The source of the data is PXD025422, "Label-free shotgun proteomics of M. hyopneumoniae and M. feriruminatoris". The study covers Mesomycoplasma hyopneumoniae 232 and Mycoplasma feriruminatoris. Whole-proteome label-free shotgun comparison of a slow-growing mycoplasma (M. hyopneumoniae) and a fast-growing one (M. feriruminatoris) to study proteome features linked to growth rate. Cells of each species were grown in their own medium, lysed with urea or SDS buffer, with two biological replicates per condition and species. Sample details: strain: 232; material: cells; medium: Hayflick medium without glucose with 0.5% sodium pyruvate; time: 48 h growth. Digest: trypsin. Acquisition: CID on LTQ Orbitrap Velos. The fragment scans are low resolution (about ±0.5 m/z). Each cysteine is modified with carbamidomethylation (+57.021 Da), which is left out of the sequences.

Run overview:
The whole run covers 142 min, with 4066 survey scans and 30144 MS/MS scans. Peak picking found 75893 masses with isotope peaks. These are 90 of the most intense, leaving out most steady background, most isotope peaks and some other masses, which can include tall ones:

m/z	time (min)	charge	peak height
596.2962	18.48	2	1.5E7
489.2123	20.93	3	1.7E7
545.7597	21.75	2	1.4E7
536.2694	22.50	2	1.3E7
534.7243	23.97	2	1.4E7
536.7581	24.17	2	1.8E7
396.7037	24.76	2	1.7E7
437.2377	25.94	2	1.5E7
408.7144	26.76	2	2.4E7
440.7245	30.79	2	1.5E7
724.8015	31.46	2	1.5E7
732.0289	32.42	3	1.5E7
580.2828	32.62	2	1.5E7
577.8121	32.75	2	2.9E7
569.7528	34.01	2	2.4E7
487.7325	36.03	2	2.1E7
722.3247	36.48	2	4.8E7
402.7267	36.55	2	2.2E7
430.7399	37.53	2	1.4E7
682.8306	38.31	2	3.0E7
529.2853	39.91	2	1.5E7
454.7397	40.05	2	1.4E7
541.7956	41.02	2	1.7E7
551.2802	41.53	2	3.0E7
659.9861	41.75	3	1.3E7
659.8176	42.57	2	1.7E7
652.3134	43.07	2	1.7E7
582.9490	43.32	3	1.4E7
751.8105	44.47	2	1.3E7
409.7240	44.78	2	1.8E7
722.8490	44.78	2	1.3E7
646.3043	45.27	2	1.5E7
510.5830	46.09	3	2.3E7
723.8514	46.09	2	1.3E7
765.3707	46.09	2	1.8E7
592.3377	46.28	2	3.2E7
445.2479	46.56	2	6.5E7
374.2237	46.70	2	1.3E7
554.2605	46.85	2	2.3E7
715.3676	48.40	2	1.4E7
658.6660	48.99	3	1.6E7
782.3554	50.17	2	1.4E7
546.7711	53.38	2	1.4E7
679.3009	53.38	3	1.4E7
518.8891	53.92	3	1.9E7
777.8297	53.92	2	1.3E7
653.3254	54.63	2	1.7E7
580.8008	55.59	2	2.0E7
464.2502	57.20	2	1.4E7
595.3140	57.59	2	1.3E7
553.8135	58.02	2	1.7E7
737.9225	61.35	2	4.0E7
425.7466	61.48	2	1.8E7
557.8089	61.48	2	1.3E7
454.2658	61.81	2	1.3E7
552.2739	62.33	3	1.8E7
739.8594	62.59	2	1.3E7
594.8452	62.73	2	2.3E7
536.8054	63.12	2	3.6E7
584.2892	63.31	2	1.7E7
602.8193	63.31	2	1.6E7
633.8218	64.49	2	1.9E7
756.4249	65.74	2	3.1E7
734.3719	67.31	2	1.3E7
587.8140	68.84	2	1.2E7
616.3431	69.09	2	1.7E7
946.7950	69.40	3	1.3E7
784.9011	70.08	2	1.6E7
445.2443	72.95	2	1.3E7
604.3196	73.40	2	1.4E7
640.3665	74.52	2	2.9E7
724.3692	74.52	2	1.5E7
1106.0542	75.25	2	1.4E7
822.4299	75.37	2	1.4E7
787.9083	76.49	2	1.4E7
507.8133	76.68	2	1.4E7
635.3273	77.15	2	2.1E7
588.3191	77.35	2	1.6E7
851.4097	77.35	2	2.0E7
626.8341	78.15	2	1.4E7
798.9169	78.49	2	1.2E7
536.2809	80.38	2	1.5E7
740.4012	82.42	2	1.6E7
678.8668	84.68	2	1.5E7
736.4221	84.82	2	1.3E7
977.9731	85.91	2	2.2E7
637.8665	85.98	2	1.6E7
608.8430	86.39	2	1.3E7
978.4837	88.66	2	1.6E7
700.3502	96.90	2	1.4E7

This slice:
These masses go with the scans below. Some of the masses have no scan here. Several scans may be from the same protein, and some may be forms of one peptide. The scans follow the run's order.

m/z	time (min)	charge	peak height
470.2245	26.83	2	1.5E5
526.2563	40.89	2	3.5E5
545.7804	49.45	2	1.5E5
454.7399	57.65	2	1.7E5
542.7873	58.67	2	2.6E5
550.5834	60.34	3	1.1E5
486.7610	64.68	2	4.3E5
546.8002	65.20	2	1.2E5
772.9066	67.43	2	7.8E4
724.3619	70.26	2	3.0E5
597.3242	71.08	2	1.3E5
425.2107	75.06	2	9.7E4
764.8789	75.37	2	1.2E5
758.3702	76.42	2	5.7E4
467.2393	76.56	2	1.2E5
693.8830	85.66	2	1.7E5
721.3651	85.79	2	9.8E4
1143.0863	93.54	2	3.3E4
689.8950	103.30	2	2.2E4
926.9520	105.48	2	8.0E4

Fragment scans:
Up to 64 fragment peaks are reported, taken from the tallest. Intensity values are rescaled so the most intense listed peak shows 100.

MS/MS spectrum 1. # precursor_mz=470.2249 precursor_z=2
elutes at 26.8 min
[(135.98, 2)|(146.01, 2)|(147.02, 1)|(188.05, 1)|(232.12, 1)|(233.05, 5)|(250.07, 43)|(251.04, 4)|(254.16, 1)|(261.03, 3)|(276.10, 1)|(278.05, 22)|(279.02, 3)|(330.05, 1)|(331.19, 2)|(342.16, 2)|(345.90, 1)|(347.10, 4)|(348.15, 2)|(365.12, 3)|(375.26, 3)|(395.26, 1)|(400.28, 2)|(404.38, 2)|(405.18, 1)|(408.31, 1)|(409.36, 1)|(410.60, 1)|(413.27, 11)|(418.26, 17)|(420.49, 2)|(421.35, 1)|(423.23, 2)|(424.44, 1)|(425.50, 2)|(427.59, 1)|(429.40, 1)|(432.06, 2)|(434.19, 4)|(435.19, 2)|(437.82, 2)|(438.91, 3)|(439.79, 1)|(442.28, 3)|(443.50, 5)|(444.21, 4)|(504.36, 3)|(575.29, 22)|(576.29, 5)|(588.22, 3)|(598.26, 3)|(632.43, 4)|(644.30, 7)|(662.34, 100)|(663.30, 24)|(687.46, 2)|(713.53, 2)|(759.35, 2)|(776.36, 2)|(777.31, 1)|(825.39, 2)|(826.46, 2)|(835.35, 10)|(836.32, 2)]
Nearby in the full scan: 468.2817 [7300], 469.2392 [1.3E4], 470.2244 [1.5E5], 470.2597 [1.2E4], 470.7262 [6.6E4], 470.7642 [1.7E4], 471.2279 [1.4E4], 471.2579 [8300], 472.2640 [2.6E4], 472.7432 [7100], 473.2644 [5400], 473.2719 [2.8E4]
Leading candidate: NYSAEVEK
Probability: 99%
From: P97 cilium adhesin paralog (mhp271, Q601D1, Mesomycoplasma hyopneumoniae)
Peaks accounted for: 135.98 = imm. Y, 250.07 = a2, 261.03 = b2-NH3, 278.05 = b2, 347.10 = b3-H2O, 365.12 = b3, 375.26 = y3, 413.27 = y7++, 418.26 = b4-H2O, 504.36 = y4, 575.29 = y5, 576.29 = y5 M+1, 644.30 = y6-H2O, 662.34 = y6, 663.30 = y6 M+1

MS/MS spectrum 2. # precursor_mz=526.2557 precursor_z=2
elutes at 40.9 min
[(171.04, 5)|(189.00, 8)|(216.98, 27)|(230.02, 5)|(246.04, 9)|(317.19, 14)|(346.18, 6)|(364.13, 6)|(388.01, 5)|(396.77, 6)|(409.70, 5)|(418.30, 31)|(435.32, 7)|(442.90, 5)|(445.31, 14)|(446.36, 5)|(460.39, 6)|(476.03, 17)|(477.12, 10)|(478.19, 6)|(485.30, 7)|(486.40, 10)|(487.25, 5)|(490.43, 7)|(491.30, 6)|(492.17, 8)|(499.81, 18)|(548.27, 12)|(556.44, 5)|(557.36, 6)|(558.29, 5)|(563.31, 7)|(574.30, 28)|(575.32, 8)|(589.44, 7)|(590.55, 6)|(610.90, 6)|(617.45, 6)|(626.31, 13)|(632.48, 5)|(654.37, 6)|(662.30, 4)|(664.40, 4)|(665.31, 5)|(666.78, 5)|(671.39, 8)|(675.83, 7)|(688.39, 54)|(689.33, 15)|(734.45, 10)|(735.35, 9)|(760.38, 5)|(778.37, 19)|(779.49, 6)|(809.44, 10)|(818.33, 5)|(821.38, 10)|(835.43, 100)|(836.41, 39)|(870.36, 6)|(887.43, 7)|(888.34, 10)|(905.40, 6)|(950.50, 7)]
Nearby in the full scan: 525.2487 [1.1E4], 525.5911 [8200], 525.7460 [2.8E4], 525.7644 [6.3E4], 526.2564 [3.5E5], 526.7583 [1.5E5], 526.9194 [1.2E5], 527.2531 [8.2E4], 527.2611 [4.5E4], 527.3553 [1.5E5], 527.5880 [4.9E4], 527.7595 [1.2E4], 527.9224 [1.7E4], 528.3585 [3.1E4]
Leading candidate: TDFNEQGLK
Probability: 99%
From: P97 cilium adhesin paralog (mhp271, Q601D1, Mesomycoplasma hyopneumoniae)
Peaks accounted for: 189.00 = a2, 216.98 = b2, 317.19 = y3, 346.18 = b3-H2O, 364.13 = b3, 418.30 = y7++, 445.31 = y4, 446.36 = y4 M+1, 476.03 = y8++, 478.19 = b4, 557.36 = y5-NH3, 574.30 = y5, 575.32 = y5 M+1, 671.39 = y6-NH3, 688.39 = y6, 689.33 = y6 M+1, 835.43 = y7, 836.41 = y7 M+1, 887.43 = b8-H2O, 888.34 = b8-NH3, 905.40 = b8, 950.50 = y8

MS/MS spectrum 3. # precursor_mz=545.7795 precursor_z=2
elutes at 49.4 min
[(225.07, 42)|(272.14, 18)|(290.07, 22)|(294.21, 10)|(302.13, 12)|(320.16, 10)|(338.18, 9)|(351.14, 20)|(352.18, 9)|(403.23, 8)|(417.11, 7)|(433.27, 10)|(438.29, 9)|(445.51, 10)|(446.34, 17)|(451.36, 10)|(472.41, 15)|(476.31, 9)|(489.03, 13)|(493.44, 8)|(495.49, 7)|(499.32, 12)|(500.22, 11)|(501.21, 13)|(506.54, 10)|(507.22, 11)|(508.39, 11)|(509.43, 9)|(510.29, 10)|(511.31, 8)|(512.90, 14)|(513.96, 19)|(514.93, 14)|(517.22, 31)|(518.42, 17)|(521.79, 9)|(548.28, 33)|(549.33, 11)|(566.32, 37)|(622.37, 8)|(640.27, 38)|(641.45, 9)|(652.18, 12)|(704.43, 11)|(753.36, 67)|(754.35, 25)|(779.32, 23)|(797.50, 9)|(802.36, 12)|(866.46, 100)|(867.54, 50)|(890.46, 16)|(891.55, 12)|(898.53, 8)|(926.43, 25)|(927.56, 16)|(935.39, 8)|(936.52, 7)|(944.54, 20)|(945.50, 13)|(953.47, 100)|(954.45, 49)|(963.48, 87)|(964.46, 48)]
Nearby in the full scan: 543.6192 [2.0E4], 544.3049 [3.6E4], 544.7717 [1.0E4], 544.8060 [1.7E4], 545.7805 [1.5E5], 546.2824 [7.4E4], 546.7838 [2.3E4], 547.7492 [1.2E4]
Leading candidate: HSLIDSSGFK
Probability: 99%
From: P97 cilium adhesin paralog (mhp271, Q601D1, Mesomycoplasma hyopneumoniae)
Peaks accounted for: 225.07 = b2, 294.21 = y2, 320.16 = b3-H2O, 338.18 = b3, 351.14 = y3, 433.27 = b4-H2O, 438.29 = y4, 451.36 = b4, 507.22 = y5-H2O, 548.28 = b5-H2O, 549.33 = b5-H2O M+1, 566.32 = b5, 622.37 = y6-H2O, 640.27 = y6, 641.45 = y6 M+1, 753.36 = y7, 754.35 = y7 M+1, 779.32 = b8-H2O, 797.50 = b8, 866.46 = y8, 867.54 = y8 M+1, 926.43 = b9-H2O, 927.56 = b9-H2O M+1, 944.54 = b9, 945.50 = b9 M+1, 953.47 = y9, 954.45 = y9 M+1

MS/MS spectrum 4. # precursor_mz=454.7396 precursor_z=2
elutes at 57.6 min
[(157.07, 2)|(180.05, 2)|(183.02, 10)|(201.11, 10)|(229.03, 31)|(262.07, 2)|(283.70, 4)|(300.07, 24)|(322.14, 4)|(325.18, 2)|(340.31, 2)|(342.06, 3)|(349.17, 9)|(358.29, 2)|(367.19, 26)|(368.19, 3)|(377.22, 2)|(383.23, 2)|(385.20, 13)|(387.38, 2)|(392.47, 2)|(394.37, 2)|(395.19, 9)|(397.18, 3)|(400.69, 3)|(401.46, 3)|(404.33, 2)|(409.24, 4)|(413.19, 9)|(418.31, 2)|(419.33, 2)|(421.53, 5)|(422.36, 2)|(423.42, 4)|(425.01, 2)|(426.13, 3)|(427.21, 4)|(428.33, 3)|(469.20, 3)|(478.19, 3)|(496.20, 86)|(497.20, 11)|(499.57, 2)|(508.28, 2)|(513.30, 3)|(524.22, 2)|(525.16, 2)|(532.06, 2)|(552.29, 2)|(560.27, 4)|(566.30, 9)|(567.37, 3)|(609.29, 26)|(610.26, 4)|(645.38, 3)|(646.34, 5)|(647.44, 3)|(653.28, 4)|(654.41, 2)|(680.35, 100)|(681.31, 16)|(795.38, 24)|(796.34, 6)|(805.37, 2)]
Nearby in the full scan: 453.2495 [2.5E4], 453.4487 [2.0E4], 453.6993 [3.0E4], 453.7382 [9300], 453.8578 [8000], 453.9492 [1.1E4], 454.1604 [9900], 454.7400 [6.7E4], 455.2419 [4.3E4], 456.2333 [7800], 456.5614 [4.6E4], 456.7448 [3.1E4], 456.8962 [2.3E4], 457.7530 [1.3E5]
Leading candidate: LDAIFSDK
Probability: 99%
From: P97 cilium adhesin paralog (mhp271, Q601D1, Mesomycoplasma hyopneumoniae)
Peaks accounted for: 201.11 = a2, 229.03 = b2, 262.07 = y2, 300.07 = b3, 349.17 = y3, 385.20 = a4, 395.19 = b4-H2O, 413.19 = b4, 478.19 = y4-H2O, 496.20 = y4, 497.20 = y4 M+1, 560.27 = b5, 609.29 = y5, 610.26 = y5 M+1, 680.35 = y6, 681.31 = y6 M+1, 795.38 = y7, 796.34 = y7 M+1

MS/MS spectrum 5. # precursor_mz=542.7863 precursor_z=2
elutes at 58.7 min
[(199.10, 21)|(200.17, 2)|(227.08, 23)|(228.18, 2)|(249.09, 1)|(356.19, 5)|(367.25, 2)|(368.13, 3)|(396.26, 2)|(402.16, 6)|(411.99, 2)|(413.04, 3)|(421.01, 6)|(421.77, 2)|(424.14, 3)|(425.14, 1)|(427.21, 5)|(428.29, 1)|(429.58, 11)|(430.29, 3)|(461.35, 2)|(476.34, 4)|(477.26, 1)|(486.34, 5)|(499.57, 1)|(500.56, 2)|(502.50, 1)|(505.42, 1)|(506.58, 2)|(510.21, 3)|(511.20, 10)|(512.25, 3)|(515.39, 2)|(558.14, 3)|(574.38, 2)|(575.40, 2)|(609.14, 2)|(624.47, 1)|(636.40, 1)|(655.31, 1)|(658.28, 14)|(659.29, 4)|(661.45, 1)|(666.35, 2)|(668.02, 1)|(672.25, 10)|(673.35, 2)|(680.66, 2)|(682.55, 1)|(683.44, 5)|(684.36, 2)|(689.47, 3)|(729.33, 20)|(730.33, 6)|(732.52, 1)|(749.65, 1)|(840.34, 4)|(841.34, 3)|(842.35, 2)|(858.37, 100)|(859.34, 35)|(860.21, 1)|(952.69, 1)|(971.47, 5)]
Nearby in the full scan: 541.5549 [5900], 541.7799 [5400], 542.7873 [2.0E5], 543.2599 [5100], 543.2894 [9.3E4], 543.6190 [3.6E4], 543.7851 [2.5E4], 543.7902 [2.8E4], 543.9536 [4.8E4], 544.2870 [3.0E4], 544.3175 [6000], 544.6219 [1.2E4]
Leading candidate: IIEAFSGGYK
Probability: 99%
From: P97 cilium adhesin paralog (mhp271, Q601D1, Mesomycoplasma hyopneumoniae)
Peaks accounted for: 199.10 = a2, 227.08 = b2, 356.19 = b3, 424.14 = y4, 427.21 = b4, 428.29 = b4 M+1, 429.58 = y8++, 486.34 = y9++, 511.20 = y5, 512.25 = y5 M+1, 658.28 = y6, 659.29 = y6 M+1, 729.33 = y7, 730.33 = y7 M+1, 840.34 = y8-H2O, 858.37 = y8, 859.34 = y8 M+1, 971.47 = y9

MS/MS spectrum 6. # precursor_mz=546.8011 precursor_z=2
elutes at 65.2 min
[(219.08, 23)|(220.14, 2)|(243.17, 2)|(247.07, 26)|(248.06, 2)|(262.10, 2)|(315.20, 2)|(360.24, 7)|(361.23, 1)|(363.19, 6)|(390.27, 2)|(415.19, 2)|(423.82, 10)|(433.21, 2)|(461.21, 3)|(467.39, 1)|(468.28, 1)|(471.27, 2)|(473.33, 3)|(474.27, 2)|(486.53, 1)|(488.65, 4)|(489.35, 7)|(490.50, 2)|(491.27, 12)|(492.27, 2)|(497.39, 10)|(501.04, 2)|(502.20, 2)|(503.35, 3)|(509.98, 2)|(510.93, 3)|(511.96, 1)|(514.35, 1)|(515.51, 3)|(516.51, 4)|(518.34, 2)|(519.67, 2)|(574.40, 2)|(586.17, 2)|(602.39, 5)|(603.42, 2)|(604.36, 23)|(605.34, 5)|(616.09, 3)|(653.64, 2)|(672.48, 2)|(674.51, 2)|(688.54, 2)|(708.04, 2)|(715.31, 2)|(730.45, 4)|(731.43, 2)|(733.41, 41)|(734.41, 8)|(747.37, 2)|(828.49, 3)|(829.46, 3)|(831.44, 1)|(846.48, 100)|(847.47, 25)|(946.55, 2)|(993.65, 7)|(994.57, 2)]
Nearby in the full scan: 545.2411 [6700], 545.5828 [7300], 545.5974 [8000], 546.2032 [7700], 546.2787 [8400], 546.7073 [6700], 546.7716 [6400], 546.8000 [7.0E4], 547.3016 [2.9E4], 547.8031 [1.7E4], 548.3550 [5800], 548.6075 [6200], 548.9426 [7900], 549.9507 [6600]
Leading candidate: VFLELQTDK
Probability: 99%
From: P97 cilium adhesin paralog (mhp271, Q601D1, Mesomycoplasma hyopneumoniae)
Peaks accounted for: 219.08 = a2, 247.07 = b2, 360.24 = b3, 361.23 = b3 M+1, 363.19 = y3, 423.82 = y7++, 473.33 = y4-H2O, 489.35 = b4, 490.50 = b4 M+1, 491.27 = y4, 492.27 = y4 M+1, 497.39 = y8++, 574.40 = a5, 602.39 = b5, 603.42 = b5 M+1, 604.36 = y5, 605.34 = y5 M+1, 730.45 = b6, 731.43 = b6 M+1, 733.41 = y6, 734.41 = y6 M+1, 828.49 = y7-H2O, 846.48 = y7, 847.47 = y7 M+1, 946.55 = b8, 993.65 = y8, 994.57 = y8 M+1

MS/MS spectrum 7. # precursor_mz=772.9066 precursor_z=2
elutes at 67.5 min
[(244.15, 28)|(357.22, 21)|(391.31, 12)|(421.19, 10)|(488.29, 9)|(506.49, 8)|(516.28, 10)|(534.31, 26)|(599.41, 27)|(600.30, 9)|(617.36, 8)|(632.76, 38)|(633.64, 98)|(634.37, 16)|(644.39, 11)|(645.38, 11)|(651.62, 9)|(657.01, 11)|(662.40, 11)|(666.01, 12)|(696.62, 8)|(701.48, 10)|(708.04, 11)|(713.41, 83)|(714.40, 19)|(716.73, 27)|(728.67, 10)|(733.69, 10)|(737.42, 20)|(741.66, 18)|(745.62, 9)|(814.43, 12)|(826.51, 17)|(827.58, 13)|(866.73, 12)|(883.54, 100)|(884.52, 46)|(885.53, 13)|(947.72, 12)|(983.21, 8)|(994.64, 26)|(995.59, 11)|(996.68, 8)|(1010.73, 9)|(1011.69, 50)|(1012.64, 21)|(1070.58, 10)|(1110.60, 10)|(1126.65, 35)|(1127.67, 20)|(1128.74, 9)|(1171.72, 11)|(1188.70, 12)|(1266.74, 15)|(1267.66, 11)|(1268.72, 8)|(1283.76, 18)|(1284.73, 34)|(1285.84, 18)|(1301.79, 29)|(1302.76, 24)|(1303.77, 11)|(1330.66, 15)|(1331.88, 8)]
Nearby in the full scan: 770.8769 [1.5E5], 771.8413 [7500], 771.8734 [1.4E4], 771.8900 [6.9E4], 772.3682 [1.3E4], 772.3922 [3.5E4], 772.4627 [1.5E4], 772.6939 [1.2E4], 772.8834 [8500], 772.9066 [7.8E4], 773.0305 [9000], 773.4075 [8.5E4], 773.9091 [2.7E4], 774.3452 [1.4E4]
Leading candidate: LTGFDQGLNNQLPK
Probability: 99%
From: P97 cilium adhesin paralog (mhp271, Q601D1, Mesomycoplasma hyopneumoniae)
Peaks accounted for: 244.15 = y2 or a3, 357.22 = y3, 391.31 = a4, 506.49 = y9++, 516.28 = b5-H2O, 534.31 = b5, 599.41 = y5, 600.30 = y5 M+1, 634.37 = a6, 644.39 = b6-H2O, 662.40 = b6, 666.01 = y12++, 713.41 = y6, 714.40 = y6 M+1, 814.43 = b8-H2O, 826.51 = y7, 883.54 = y8, 884.52 = y8 M+1, 1011.69 = y9, 1012.64 = y9 M+1, 1126.65 = y10, 1127.67 = y10 M+1, 1188.70 = b11, 1283.76 = b12-H2O, 1284.73 = b12-NH3, 1285.84 = b12-NH3 M+1, 1301.79 = b12, 1302.76 = b12 M+1, 1330.66 = y12

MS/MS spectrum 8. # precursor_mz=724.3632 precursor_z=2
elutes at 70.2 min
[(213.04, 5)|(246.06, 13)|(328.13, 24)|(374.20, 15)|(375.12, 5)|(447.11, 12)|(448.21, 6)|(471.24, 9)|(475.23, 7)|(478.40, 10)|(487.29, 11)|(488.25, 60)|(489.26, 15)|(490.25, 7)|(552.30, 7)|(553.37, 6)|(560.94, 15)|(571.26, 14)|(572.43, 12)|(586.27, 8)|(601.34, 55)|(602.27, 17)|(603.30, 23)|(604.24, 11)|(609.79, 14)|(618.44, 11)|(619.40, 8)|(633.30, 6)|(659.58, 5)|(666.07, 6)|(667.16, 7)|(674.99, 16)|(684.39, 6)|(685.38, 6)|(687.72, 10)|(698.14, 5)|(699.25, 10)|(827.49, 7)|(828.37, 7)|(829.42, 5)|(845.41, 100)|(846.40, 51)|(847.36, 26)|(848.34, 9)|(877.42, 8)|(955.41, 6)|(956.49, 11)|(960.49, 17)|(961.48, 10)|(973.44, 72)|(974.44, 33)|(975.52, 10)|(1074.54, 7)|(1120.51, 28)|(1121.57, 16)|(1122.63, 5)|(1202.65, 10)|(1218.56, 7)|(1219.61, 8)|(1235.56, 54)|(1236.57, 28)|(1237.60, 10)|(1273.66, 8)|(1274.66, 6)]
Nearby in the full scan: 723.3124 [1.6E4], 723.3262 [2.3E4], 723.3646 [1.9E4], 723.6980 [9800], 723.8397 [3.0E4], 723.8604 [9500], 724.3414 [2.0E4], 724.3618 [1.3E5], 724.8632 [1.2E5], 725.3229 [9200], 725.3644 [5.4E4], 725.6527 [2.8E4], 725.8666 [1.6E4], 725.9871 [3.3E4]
Leading candidate: VLDFQEDLNQAR
Probability: 99%
From: P97 cilium adhesin paralog (mhp271, Q601D1, Mesomycoplasma hyopneumoniae)
Peaks accounted for: 213.04 = b2, 246.06 = y2, 328.13 = b3, 374.20 = y3, 375.12 = y3 M+1, 471.24 = y4-NH3, 475.23 = b4, 478.40 = y8-H2O++, 487.29 = y8++, 488.25 = y4, 489.26 = y4 M+1, 560.94 = y9++, 586.27 = b5-NH3, 601.34 = y5, 602.27 = y5 M+1, 603.30 = b5, 604.24 = b5 M+1, 618.44 = y10++, 674.99 = y11++, 699.25 = y6-NH3, 827.49 = y7-H2O, 845.41 = y7, 846.40 = y7 M+1, 955.41 = y8-H2O, 956.49 = y8-NH3, 960.49 = b8, 961.48 = b8 M+1, 973.44 = y8, 974.44 = y8 M+1, 1074.54 = b9, 1120.51 = y9, 1121.57 = y9 M+1, 1202.65 = b10, 1218.56 = y10-NH3, 1235.56 = y10, 1236.57 = y10 M+1, 1273.66 = b11, 1274.66 = b11 M+1

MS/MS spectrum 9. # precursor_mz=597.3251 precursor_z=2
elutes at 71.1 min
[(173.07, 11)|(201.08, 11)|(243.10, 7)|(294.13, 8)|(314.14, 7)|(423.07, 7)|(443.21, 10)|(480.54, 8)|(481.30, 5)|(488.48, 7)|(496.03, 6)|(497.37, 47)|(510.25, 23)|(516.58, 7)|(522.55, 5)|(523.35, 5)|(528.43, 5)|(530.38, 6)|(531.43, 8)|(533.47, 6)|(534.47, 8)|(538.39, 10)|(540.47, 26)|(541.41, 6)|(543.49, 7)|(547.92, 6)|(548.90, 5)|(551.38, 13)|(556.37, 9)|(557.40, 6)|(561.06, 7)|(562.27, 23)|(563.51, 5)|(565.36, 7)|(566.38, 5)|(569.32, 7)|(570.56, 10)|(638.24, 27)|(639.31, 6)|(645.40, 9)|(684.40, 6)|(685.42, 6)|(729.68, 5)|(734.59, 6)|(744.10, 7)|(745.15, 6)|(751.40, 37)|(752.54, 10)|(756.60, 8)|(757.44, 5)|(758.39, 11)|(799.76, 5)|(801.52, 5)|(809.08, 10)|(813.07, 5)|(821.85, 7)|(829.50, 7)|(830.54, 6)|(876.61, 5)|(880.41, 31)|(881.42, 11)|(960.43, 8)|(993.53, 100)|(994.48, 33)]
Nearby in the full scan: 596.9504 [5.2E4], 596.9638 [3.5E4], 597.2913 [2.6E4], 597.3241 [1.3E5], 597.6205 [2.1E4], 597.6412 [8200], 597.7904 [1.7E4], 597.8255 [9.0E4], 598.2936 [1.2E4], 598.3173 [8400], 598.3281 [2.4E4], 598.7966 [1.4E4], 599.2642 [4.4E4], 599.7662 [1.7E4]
Leading candidate: TVLELQSEFK
Probability: 99%
From: P97 cilium adhesin paralog (mhp271, Q601D1, Mesomycoplasma hyopneumoniae)
Peaks accounted for: 173.07 = a2, 201.08 = b2, 294.13 = y2, 314.14 = b3, 423.07 = y3, 443.21 = b4, 497.37 = y8++, 510.25 = y4, 556.37 = b5, 638.24 = y5, 639.31 = y5 M+1, 684.40 = b6, 751.40 = y6, 752.54 = y6 M+1, 880.41 = y7, 881.42 = y7 M+1, 993.53 = y8, 994.48 = y8 M+1

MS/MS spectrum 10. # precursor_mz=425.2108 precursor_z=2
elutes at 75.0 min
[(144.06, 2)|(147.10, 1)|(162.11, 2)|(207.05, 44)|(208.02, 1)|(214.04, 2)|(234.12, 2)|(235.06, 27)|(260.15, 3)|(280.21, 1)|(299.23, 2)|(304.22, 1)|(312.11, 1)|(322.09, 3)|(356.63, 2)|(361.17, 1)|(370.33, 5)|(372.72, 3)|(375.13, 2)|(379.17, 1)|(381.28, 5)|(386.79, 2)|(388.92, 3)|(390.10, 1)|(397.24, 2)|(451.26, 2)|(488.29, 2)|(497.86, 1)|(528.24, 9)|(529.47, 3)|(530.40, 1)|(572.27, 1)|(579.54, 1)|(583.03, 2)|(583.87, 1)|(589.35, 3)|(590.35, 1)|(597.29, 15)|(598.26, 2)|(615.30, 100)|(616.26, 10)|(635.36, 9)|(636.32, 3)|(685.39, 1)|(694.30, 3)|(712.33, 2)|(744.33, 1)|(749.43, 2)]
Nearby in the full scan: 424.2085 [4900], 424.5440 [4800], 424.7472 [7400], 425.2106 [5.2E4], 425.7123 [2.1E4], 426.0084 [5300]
Leading candidate: SFSFFSK
Probability: 99%
From: P97 cilium adhesin paralog (mhp271, Q601D1, Mesomycoplasma hyopneumoniae)
Peaks accounted for: 207.05 = a2, 235.06 = b2, 322.09 = b3, 372.72 = y6-H2O++, 381.28 = y3, 451.26 = b4-H2O, 528.24 = y4, 597.29 = y5-H2O, 615.30 = y5, 616.26 = b5

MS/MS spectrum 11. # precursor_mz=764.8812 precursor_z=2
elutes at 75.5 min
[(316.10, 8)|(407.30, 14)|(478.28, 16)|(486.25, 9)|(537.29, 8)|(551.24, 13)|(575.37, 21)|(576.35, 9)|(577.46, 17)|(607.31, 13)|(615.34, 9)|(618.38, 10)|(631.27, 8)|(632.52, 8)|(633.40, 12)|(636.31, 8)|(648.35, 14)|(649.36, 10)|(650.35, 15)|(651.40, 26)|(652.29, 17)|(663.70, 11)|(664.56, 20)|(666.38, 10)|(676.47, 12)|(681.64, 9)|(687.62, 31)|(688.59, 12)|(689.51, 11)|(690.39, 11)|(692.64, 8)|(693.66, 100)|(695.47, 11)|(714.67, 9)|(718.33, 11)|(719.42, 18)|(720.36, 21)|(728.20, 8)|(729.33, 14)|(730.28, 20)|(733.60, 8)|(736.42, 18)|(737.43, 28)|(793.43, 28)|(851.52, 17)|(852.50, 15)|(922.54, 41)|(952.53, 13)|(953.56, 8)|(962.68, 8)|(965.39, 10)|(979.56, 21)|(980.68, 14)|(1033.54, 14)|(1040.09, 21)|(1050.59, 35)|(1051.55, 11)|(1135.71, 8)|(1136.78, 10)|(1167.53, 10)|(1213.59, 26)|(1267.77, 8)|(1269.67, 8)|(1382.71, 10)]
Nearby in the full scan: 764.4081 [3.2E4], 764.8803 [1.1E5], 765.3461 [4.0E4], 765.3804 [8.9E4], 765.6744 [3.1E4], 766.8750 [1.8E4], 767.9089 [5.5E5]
Leading candidate: SDIYQEESVAFIK
Probability: 50%
Other candidates: SDIYQEESVAFLK - 50%
From: P97 cilium adhesin paralog (mhp271, Q601D1, Mesomycoplasma hyopneumoniae)
Peaks accounted for, assuming the first: 316.10 = b3, 407.30 = y3, 478.28 = y4, 577.46 = y5, 607.31 = b5, 664.56 = y6, 718.33 = b6-H2O, 719.42 = b6-NH3, 736.42 = b6, 793.43 = y7, 922.54 = y8, 952.53 = b8, 953.56 = b8 M+1, 1033.54 = b9-H2O or y9-NH3, 1050.59 = y9, 1213.59 = y10, 1269.67 = b11, 1382.71 = b12

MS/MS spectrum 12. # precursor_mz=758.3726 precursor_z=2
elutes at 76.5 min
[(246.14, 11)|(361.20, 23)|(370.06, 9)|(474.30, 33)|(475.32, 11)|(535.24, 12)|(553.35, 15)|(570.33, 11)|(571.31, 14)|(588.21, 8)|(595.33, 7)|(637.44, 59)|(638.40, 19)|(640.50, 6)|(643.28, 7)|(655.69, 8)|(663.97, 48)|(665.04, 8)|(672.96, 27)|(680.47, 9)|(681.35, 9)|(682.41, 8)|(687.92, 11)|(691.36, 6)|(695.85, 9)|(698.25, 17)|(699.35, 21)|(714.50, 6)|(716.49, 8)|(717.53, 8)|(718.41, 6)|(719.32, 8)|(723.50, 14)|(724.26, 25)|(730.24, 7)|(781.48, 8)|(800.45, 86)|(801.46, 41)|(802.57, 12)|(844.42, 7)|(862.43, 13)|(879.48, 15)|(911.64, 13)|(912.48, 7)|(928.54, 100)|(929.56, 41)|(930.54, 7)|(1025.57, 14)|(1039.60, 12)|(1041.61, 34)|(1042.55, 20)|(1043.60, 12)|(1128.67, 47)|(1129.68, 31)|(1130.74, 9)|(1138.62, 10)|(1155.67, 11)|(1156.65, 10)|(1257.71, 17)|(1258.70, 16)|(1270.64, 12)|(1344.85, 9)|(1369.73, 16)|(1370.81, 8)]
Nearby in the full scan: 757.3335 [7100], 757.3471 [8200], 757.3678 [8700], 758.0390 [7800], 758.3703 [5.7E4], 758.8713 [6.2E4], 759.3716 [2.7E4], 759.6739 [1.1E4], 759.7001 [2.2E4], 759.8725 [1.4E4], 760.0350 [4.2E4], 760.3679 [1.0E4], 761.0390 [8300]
Leading candidate: GNSESLQYYLDVK
Probability: 99%
From: P97 cilium adhesin paralog (mhp271, Q601D1, Mesomycoplasma hyopneumoniae)
Peaks accounted for: 246.14 = y2, 361.20 = y3, 474.30 = y4, 570.33 = b6-H2O, 571.31 = b6-NH3, 588.21 = b6, 637.44 = y5, 638.40 = y5 M+1, 663.97 = y11-H2O++, 672.96 = y11++, 699.35 = b7-NH3, 716.49 = b7, 730.24 = y12++, 800.45 = y6, 801.46 = y6 M+1, 862.43 = b8-NH3, 879.48 = b8, 928.54 = y7, 929.56 = y7 M+1, 1025.57 = b9-NH3, 1041.61 = y8, 1042.55 = b9, 1043.60 = b9 M+1, 1128.67 = y9, 1129.68 = y9 M+1, 1138.62 = b10-NH3, 1155.67 = b10, 1156.65 = b10 M+1, 1257.71 = y10, 1258.70 = y10 M+1, 1270.64 = b11, 1344.85 = y11, 1369.73 = b12, 1370.81 = b12 M+1

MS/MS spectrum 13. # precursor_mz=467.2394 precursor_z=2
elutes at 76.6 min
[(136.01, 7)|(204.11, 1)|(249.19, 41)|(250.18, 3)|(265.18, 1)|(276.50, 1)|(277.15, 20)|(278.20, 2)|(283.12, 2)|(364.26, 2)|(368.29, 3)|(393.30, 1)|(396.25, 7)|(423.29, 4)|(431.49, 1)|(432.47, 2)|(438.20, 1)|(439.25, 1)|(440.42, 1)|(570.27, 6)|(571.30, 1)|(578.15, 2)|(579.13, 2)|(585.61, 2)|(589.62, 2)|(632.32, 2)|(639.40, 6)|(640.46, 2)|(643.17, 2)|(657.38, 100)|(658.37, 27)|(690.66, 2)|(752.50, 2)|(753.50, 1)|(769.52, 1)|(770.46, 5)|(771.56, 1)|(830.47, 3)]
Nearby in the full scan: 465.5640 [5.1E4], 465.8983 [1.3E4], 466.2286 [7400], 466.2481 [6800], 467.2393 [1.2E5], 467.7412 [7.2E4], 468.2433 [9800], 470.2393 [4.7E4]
Leading candidate: YLSFFEK
Probability: 99%
From: P97 cilium adhesin paralog (mhp271, Q601D1, Mesomycoplasma hyopneumoniae)
Peaks accounted for: 249.19 = a2, 277.15 = b2, 423.29 = y3, 570.27 = y4, 571.30 = y4 M+1, 639.40 = y5-H2O, 657.38 = y5, 752.50 = y6-H2O, 770.46 = y6, 771.56 = y6 M+1

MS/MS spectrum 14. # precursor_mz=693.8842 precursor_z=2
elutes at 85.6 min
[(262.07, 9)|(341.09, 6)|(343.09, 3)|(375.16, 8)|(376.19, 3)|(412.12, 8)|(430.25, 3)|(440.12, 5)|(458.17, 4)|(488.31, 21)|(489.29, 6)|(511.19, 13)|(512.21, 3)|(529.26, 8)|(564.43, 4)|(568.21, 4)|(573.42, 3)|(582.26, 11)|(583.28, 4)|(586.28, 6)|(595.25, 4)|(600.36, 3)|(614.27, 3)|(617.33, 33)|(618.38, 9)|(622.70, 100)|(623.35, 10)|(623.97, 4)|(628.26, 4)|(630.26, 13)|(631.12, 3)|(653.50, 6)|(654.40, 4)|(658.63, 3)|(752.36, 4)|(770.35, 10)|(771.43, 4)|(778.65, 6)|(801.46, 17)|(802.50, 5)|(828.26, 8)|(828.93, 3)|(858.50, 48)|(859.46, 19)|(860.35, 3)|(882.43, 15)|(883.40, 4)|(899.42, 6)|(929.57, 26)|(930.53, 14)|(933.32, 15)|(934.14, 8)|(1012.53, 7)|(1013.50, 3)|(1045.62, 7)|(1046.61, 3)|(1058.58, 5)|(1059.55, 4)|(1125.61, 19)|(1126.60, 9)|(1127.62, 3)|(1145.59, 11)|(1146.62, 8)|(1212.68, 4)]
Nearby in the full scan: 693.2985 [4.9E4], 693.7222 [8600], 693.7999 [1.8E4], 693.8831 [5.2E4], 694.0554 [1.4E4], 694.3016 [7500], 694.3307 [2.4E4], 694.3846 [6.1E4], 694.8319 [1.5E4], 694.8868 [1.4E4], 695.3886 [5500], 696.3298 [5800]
Leading candidate: AAVSEAGIAEILSR
Probability: 99%
From: P97 cilium adhesin paralog (mhp271, Q601D1, Mesomycoplasma hyopneumoniae)
Peaks accounted for: 262.07 = y2, 375.16 = y3, 376.19 = y3 M+1, 430.25 = a5, 440.12 = b5-H2O, 458.17 = b5, 488.31 = y4, 489.29 = y4 M+1, 511.19 = b6-H2O, 529.26 = b6, 568.21 = b7-H2O, 573.42 = y11++, 586.28 = b7, 600.36 = y5-NH3, 617.33 = y5, 618.38 = y5 M+1, 622.70 = y12++, 752.36 = b9-H2O, 770.35 = b9, 771.43 = b9 M+1, 801.46 = y7, 802.50 = y7 M+1, 858.50 = y8, 859.46 = y8 M+1, 882.43 = b10-NH3, 883.40 = b10-NH3 M+1, 899.42 = b10, 929.57 = y9, 930.53 = y9 M+1, 1012.53 = b11, 1013.50 = b11 M+1, 1058.58 = y10, 1059.55 = y10 M+1, 1125.61 = b12, 1126.60 = b12 M+1, 1145.59 = y11, 1146.62 = y11 M+1, 1212.68 = b13

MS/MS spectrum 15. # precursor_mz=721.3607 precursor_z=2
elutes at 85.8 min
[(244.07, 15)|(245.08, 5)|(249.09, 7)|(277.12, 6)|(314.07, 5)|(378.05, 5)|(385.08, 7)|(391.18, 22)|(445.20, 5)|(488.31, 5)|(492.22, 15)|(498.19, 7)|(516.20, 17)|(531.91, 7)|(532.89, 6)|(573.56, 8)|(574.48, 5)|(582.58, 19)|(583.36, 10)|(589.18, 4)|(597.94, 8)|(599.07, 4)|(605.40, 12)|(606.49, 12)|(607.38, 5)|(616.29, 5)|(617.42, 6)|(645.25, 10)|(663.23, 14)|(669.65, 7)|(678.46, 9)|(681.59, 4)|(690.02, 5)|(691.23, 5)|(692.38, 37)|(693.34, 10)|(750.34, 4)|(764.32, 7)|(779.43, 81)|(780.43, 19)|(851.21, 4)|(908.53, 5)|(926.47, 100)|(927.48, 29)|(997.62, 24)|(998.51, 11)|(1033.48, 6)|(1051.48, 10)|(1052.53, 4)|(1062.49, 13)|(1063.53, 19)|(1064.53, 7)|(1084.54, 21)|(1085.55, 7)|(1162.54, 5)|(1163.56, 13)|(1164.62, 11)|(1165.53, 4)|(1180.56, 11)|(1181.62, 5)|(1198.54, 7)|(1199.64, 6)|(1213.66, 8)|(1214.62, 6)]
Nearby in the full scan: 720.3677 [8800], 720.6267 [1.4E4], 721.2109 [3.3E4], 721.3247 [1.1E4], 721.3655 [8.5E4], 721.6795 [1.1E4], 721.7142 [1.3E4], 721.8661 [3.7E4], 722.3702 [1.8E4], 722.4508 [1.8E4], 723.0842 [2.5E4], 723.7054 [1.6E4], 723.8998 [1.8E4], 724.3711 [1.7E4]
Leading candidate: LDESAFSSLTFPK
Probability: 90%
From: P97 cilium adhesin paralog (mhp271, Q601D1, Mesomycoplasma hyopneumoniae)
Peaks accounted for: 244.07 = y2, 391.18 = y3, 445.20 = b4, 488.31 = a5, 492.22 = y4, 498.19 = b5-H2O, 516.20 = b5, 605.40 = y5, 645.25 = b6-H2O, 663.23 = b6, 692.38 = y6, 693.34 = y6 M+1, 750.34 = b7, 779.43 = y7, 780.43 = y7 M+1, 908.53 = y8-H2O, 926.47 = y8, 927.48 = y8 M+1, 997.62 = y9, 998.51 = y9 M+1, 1033.48 = b10-H2O, 1051.48 = b10, 1052.53 = b10 M+1, 1084.54 = y10, 1085.55 = y10 M+1, 1180.56 = b11-H2O, 1181.62 = b11-H2O M+1, 1198.54 = b11, 1199.64 = b11 M+1, 1213.66 = y11, 1214.62 = y11 M+1

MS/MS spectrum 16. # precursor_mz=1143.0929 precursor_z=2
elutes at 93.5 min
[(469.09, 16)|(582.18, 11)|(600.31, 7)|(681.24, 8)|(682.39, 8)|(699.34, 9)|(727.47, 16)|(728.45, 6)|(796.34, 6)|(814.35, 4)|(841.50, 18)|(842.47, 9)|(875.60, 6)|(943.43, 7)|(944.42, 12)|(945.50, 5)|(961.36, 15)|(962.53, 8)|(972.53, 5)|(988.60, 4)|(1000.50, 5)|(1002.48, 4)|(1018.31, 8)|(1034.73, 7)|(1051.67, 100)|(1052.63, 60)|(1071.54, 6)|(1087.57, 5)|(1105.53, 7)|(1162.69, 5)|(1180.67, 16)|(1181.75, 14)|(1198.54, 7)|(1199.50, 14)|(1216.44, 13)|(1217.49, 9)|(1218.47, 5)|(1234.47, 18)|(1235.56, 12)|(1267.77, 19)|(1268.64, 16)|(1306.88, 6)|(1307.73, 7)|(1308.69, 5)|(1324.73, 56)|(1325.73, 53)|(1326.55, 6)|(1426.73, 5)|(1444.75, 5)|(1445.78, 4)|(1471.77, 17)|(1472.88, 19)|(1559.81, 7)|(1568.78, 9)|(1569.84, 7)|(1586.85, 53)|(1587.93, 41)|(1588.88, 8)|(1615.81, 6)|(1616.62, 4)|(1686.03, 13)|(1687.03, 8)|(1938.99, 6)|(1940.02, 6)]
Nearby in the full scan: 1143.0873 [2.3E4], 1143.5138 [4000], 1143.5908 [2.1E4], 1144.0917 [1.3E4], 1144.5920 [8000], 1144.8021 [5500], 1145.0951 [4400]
Leading candidate: ENQDLVDFGSEPINGPLLISK
Probability: 90%
From: P97 cilium adhesin paralog (mhp271, Q601D1, Mesomycoplasma hyopneumoniae)
Peaks accounted for: 469.09 = b4-H2O, 582.18 = b5-H2O, 600.31 = b5, 681.24 = b6-H2O, 682.39 = b6-NH3, 699.34 = b6, 727.47 = y7, 728.45 = y7 M+1, 796.34 = b7-H2O, 814.35 = b7, 841.50 = y8, 842.47 = y8 M+1, 943.43 = b8-H2O, 944.42 = b8-NH3, 945.50 = b8-NH3 M+1, 961.36 = b8, 962.53 = b8 M+1, 1000.50 = b9-H2O, 1018.31 = b9, 1034.73 = y10-NH3, 1051.67 = y10, 1052.63 = y10 M+1, 1087.57 = b10-H2O, 1105.53 = b10, 1162.69 = y11-H2O, 1180.67 = y11, 1181.75 = y11 M+1, 1216.44 = b11-H2O, 1234.47 = b11, 1235.56 = b11 M+1, 1267.77 = y12, 1268.64 = y12 M+1, 1307.73 = y13-NH3, 1308.69 = y13-NH3 M+1, 1324.73 = y13, 1325.73 = y13 M+1, 1426.73 = b13-H2O, 1444.75 = b13, 1445.78 = b13 M+1, 1471.77 = y14, 1472.88 = y14 M+1, 1568.78 = y15-H2O, 1586.85 = y15, 1587.93 = y15 M+1, 1615.81 = b15, 1616.62 = b15 M+1, 1686.03 = y16, 1687.03 = y16 M+1, 1938.99 = b18, 1940.02 = b18 M+1

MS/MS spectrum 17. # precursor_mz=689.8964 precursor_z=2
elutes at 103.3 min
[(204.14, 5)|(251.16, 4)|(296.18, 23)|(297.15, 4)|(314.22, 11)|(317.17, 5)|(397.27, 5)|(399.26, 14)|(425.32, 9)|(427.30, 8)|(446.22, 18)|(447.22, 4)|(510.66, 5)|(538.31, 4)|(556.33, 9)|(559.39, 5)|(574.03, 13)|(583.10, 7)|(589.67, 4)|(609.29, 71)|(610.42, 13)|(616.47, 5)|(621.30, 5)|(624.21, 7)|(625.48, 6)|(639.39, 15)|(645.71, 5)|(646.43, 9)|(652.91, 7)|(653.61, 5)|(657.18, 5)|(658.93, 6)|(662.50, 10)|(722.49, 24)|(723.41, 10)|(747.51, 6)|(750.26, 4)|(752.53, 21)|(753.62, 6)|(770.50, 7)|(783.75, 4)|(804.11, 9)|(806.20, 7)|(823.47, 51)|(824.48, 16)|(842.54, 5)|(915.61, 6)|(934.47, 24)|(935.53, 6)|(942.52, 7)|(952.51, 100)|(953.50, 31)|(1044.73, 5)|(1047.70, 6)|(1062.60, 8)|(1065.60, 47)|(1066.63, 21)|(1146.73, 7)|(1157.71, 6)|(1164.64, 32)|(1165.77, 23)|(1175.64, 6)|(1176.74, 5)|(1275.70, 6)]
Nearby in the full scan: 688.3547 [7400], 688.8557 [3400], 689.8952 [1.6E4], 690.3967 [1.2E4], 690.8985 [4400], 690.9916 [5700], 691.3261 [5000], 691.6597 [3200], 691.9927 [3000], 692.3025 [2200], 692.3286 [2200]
Leading candidate: LTVIETLYELGK
Probability: 99%
From: P97 cilium adhesin paralog (mhp271, Q601D1, Mesomycoplasma hyopneumoniae)
Peaks accounted for: 204.14 = y2, 296.18 = b3-H2O, 314.22 = b3, 317.17 = y3, 399.26 = a4, 427.30 = b4, 446.22 = y4, 447.22 = y4 M+1, 538.31 = b5-H2O, 556.33 = b5, 574.03 = y10-H2O++, 609.29 = y5, 610.42 = y5 M+1, 639.39 = b6-H2O, 722.49 = y6, 723.41 = y6 M+1, 752.53 = b7-H2O, 753.62 = b7-H2O M+1, 770.50 = b7, 823.47 = y7, 824.48 = y7 M+1, 915.61 = b8-H2O, 934.47 = y8-H2O, 952.51 = y8, 953.50 = y8 M+1, 1047.70 = y9-H2O, 1062.60 = b9, 1065.60 = y9, 1066.63 = y9 M+1, 1146.73 = y10-H2O, 1157.71 = b10-H2O, 1164.64 = y10, 1165.77 = y10 M+1, 1175.64 = b10

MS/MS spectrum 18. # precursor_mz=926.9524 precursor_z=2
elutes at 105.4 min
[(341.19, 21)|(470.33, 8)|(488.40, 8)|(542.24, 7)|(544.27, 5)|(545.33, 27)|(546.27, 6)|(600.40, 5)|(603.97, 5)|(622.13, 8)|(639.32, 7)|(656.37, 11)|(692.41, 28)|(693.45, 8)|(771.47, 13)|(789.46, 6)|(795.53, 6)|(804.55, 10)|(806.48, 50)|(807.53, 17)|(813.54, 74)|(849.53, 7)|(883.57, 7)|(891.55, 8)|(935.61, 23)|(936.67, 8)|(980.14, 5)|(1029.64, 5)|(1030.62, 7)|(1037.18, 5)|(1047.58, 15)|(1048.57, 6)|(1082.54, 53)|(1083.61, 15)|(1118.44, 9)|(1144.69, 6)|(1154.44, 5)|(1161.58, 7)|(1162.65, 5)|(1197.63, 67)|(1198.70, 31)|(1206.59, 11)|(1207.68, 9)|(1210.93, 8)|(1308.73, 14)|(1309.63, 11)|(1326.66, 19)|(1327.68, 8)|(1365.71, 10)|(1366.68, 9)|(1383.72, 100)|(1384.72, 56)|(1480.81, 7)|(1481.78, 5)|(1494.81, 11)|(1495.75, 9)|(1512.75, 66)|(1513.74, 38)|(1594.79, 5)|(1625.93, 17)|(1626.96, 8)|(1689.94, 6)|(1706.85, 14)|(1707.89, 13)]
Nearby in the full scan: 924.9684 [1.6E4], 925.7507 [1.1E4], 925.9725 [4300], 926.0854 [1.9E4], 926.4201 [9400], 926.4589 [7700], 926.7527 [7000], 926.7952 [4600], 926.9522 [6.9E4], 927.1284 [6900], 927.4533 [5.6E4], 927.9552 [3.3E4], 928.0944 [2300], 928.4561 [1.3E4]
Leading candidate: NLLEGEDFENFGDLLK
Probability: 99%
From: P97 cilium adhesin paralog (mhp271, Q601D1, Mesomycoplasma hyopneumoniae)
Peaks accounted for: 341.19 = b3, 488.40 = y4, 545.33 = y5, 546.27 = y5 M+1, 639.32 = b6-NH3, 656.37 = b6, 692.41 = y6, 693.45 = y6 M+1, 771.47 = b7, 789.46 = y7-NH3, 804.55 = y14-H2O++, 806.48 = y7, 807.53 = y7 M+1, 813.54 = y14++, 935.61 = y8, 936.67 = y8 M+1, 1029.64 = b9-H2O, 1030.62 = b9-NH3, 1047.58 = b9, 1048.57 = b9 M+1, 1082.54 = y9, 1083.61 = y9 M+1, 1161.58 = b10, 1162.65 = b10 M+1, 1197.63 = y10, 1198.70 = y10 M+1, 1308.73 = b11, 1326.66 = y11, 1327.68 = y11 M+1, 1365.71 = b12 or y12-H2O, 1383.72 = y12, 1384.72 = y12 M+1, 1480.81 = b13, 1481.78 = b13 M+1, 1494.81 = y13-H2O, 1512.75 = y13, 1513.74 = y13 M+1, 1625.93 = y14, 1626.96 = y14 M+1, 1689.94 = b15-NH3, 1706.85 = b15, 1707.89 = b15 M+1

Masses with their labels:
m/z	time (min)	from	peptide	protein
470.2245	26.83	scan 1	NYSAEVEK	mhp271
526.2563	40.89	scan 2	TDFNEQGLK	mhp271
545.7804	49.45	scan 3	HSLIDSSGFK	mhp271
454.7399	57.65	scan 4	LDAIFSDK	mhp271
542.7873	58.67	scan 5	IIEAFSGGYK	mhp271
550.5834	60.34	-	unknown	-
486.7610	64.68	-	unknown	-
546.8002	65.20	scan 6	VFLELQTDK	mhp271
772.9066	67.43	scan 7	LTGFDQGLNNQLPK	mhp271
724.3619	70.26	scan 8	VLDFQEDLNQAR	mhp271
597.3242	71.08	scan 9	TVLELQSEFK	mhp271
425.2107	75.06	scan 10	SFSFFSK	mhp271
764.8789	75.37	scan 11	SDIYQEESVAFIK (I or L uncertain)	mhp271
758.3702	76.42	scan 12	GNSESLQYYLDVK	mhp271
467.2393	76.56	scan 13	YLSFFEK	mhp271
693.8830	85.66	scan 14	AAVSEAGIAEILSR	mhp271
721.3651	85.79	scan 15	LDESAFSSLTFPK	mhp271
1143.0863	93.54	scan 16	ENQDLVDFGSEPINGPLLISK	mhp271
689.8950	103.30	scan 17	LTVIETLYELGK	mhp271
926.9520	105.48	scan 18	NLLEGEDFENFGDLLK	mhp271

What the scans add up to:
- Scans 1, 2, 3, 4, 5, 6, 7, 8, 9, 10, 11, 12, 13, 14, 15, 16, 17 and 18: 18 peptides of P97 cilium adhesin paralog (mhp271, Q601D1, Mesomycoplasma hyopneumoniae). These scans cover residues 91-97, 151-163, 219-230, 348-356, 400-420, 465-478, 488-494, 497-517, 575-588, 610-621, 711-720, 727-742, 863-871, 885-894, 898-910 and 962-979 of its 1052 residues.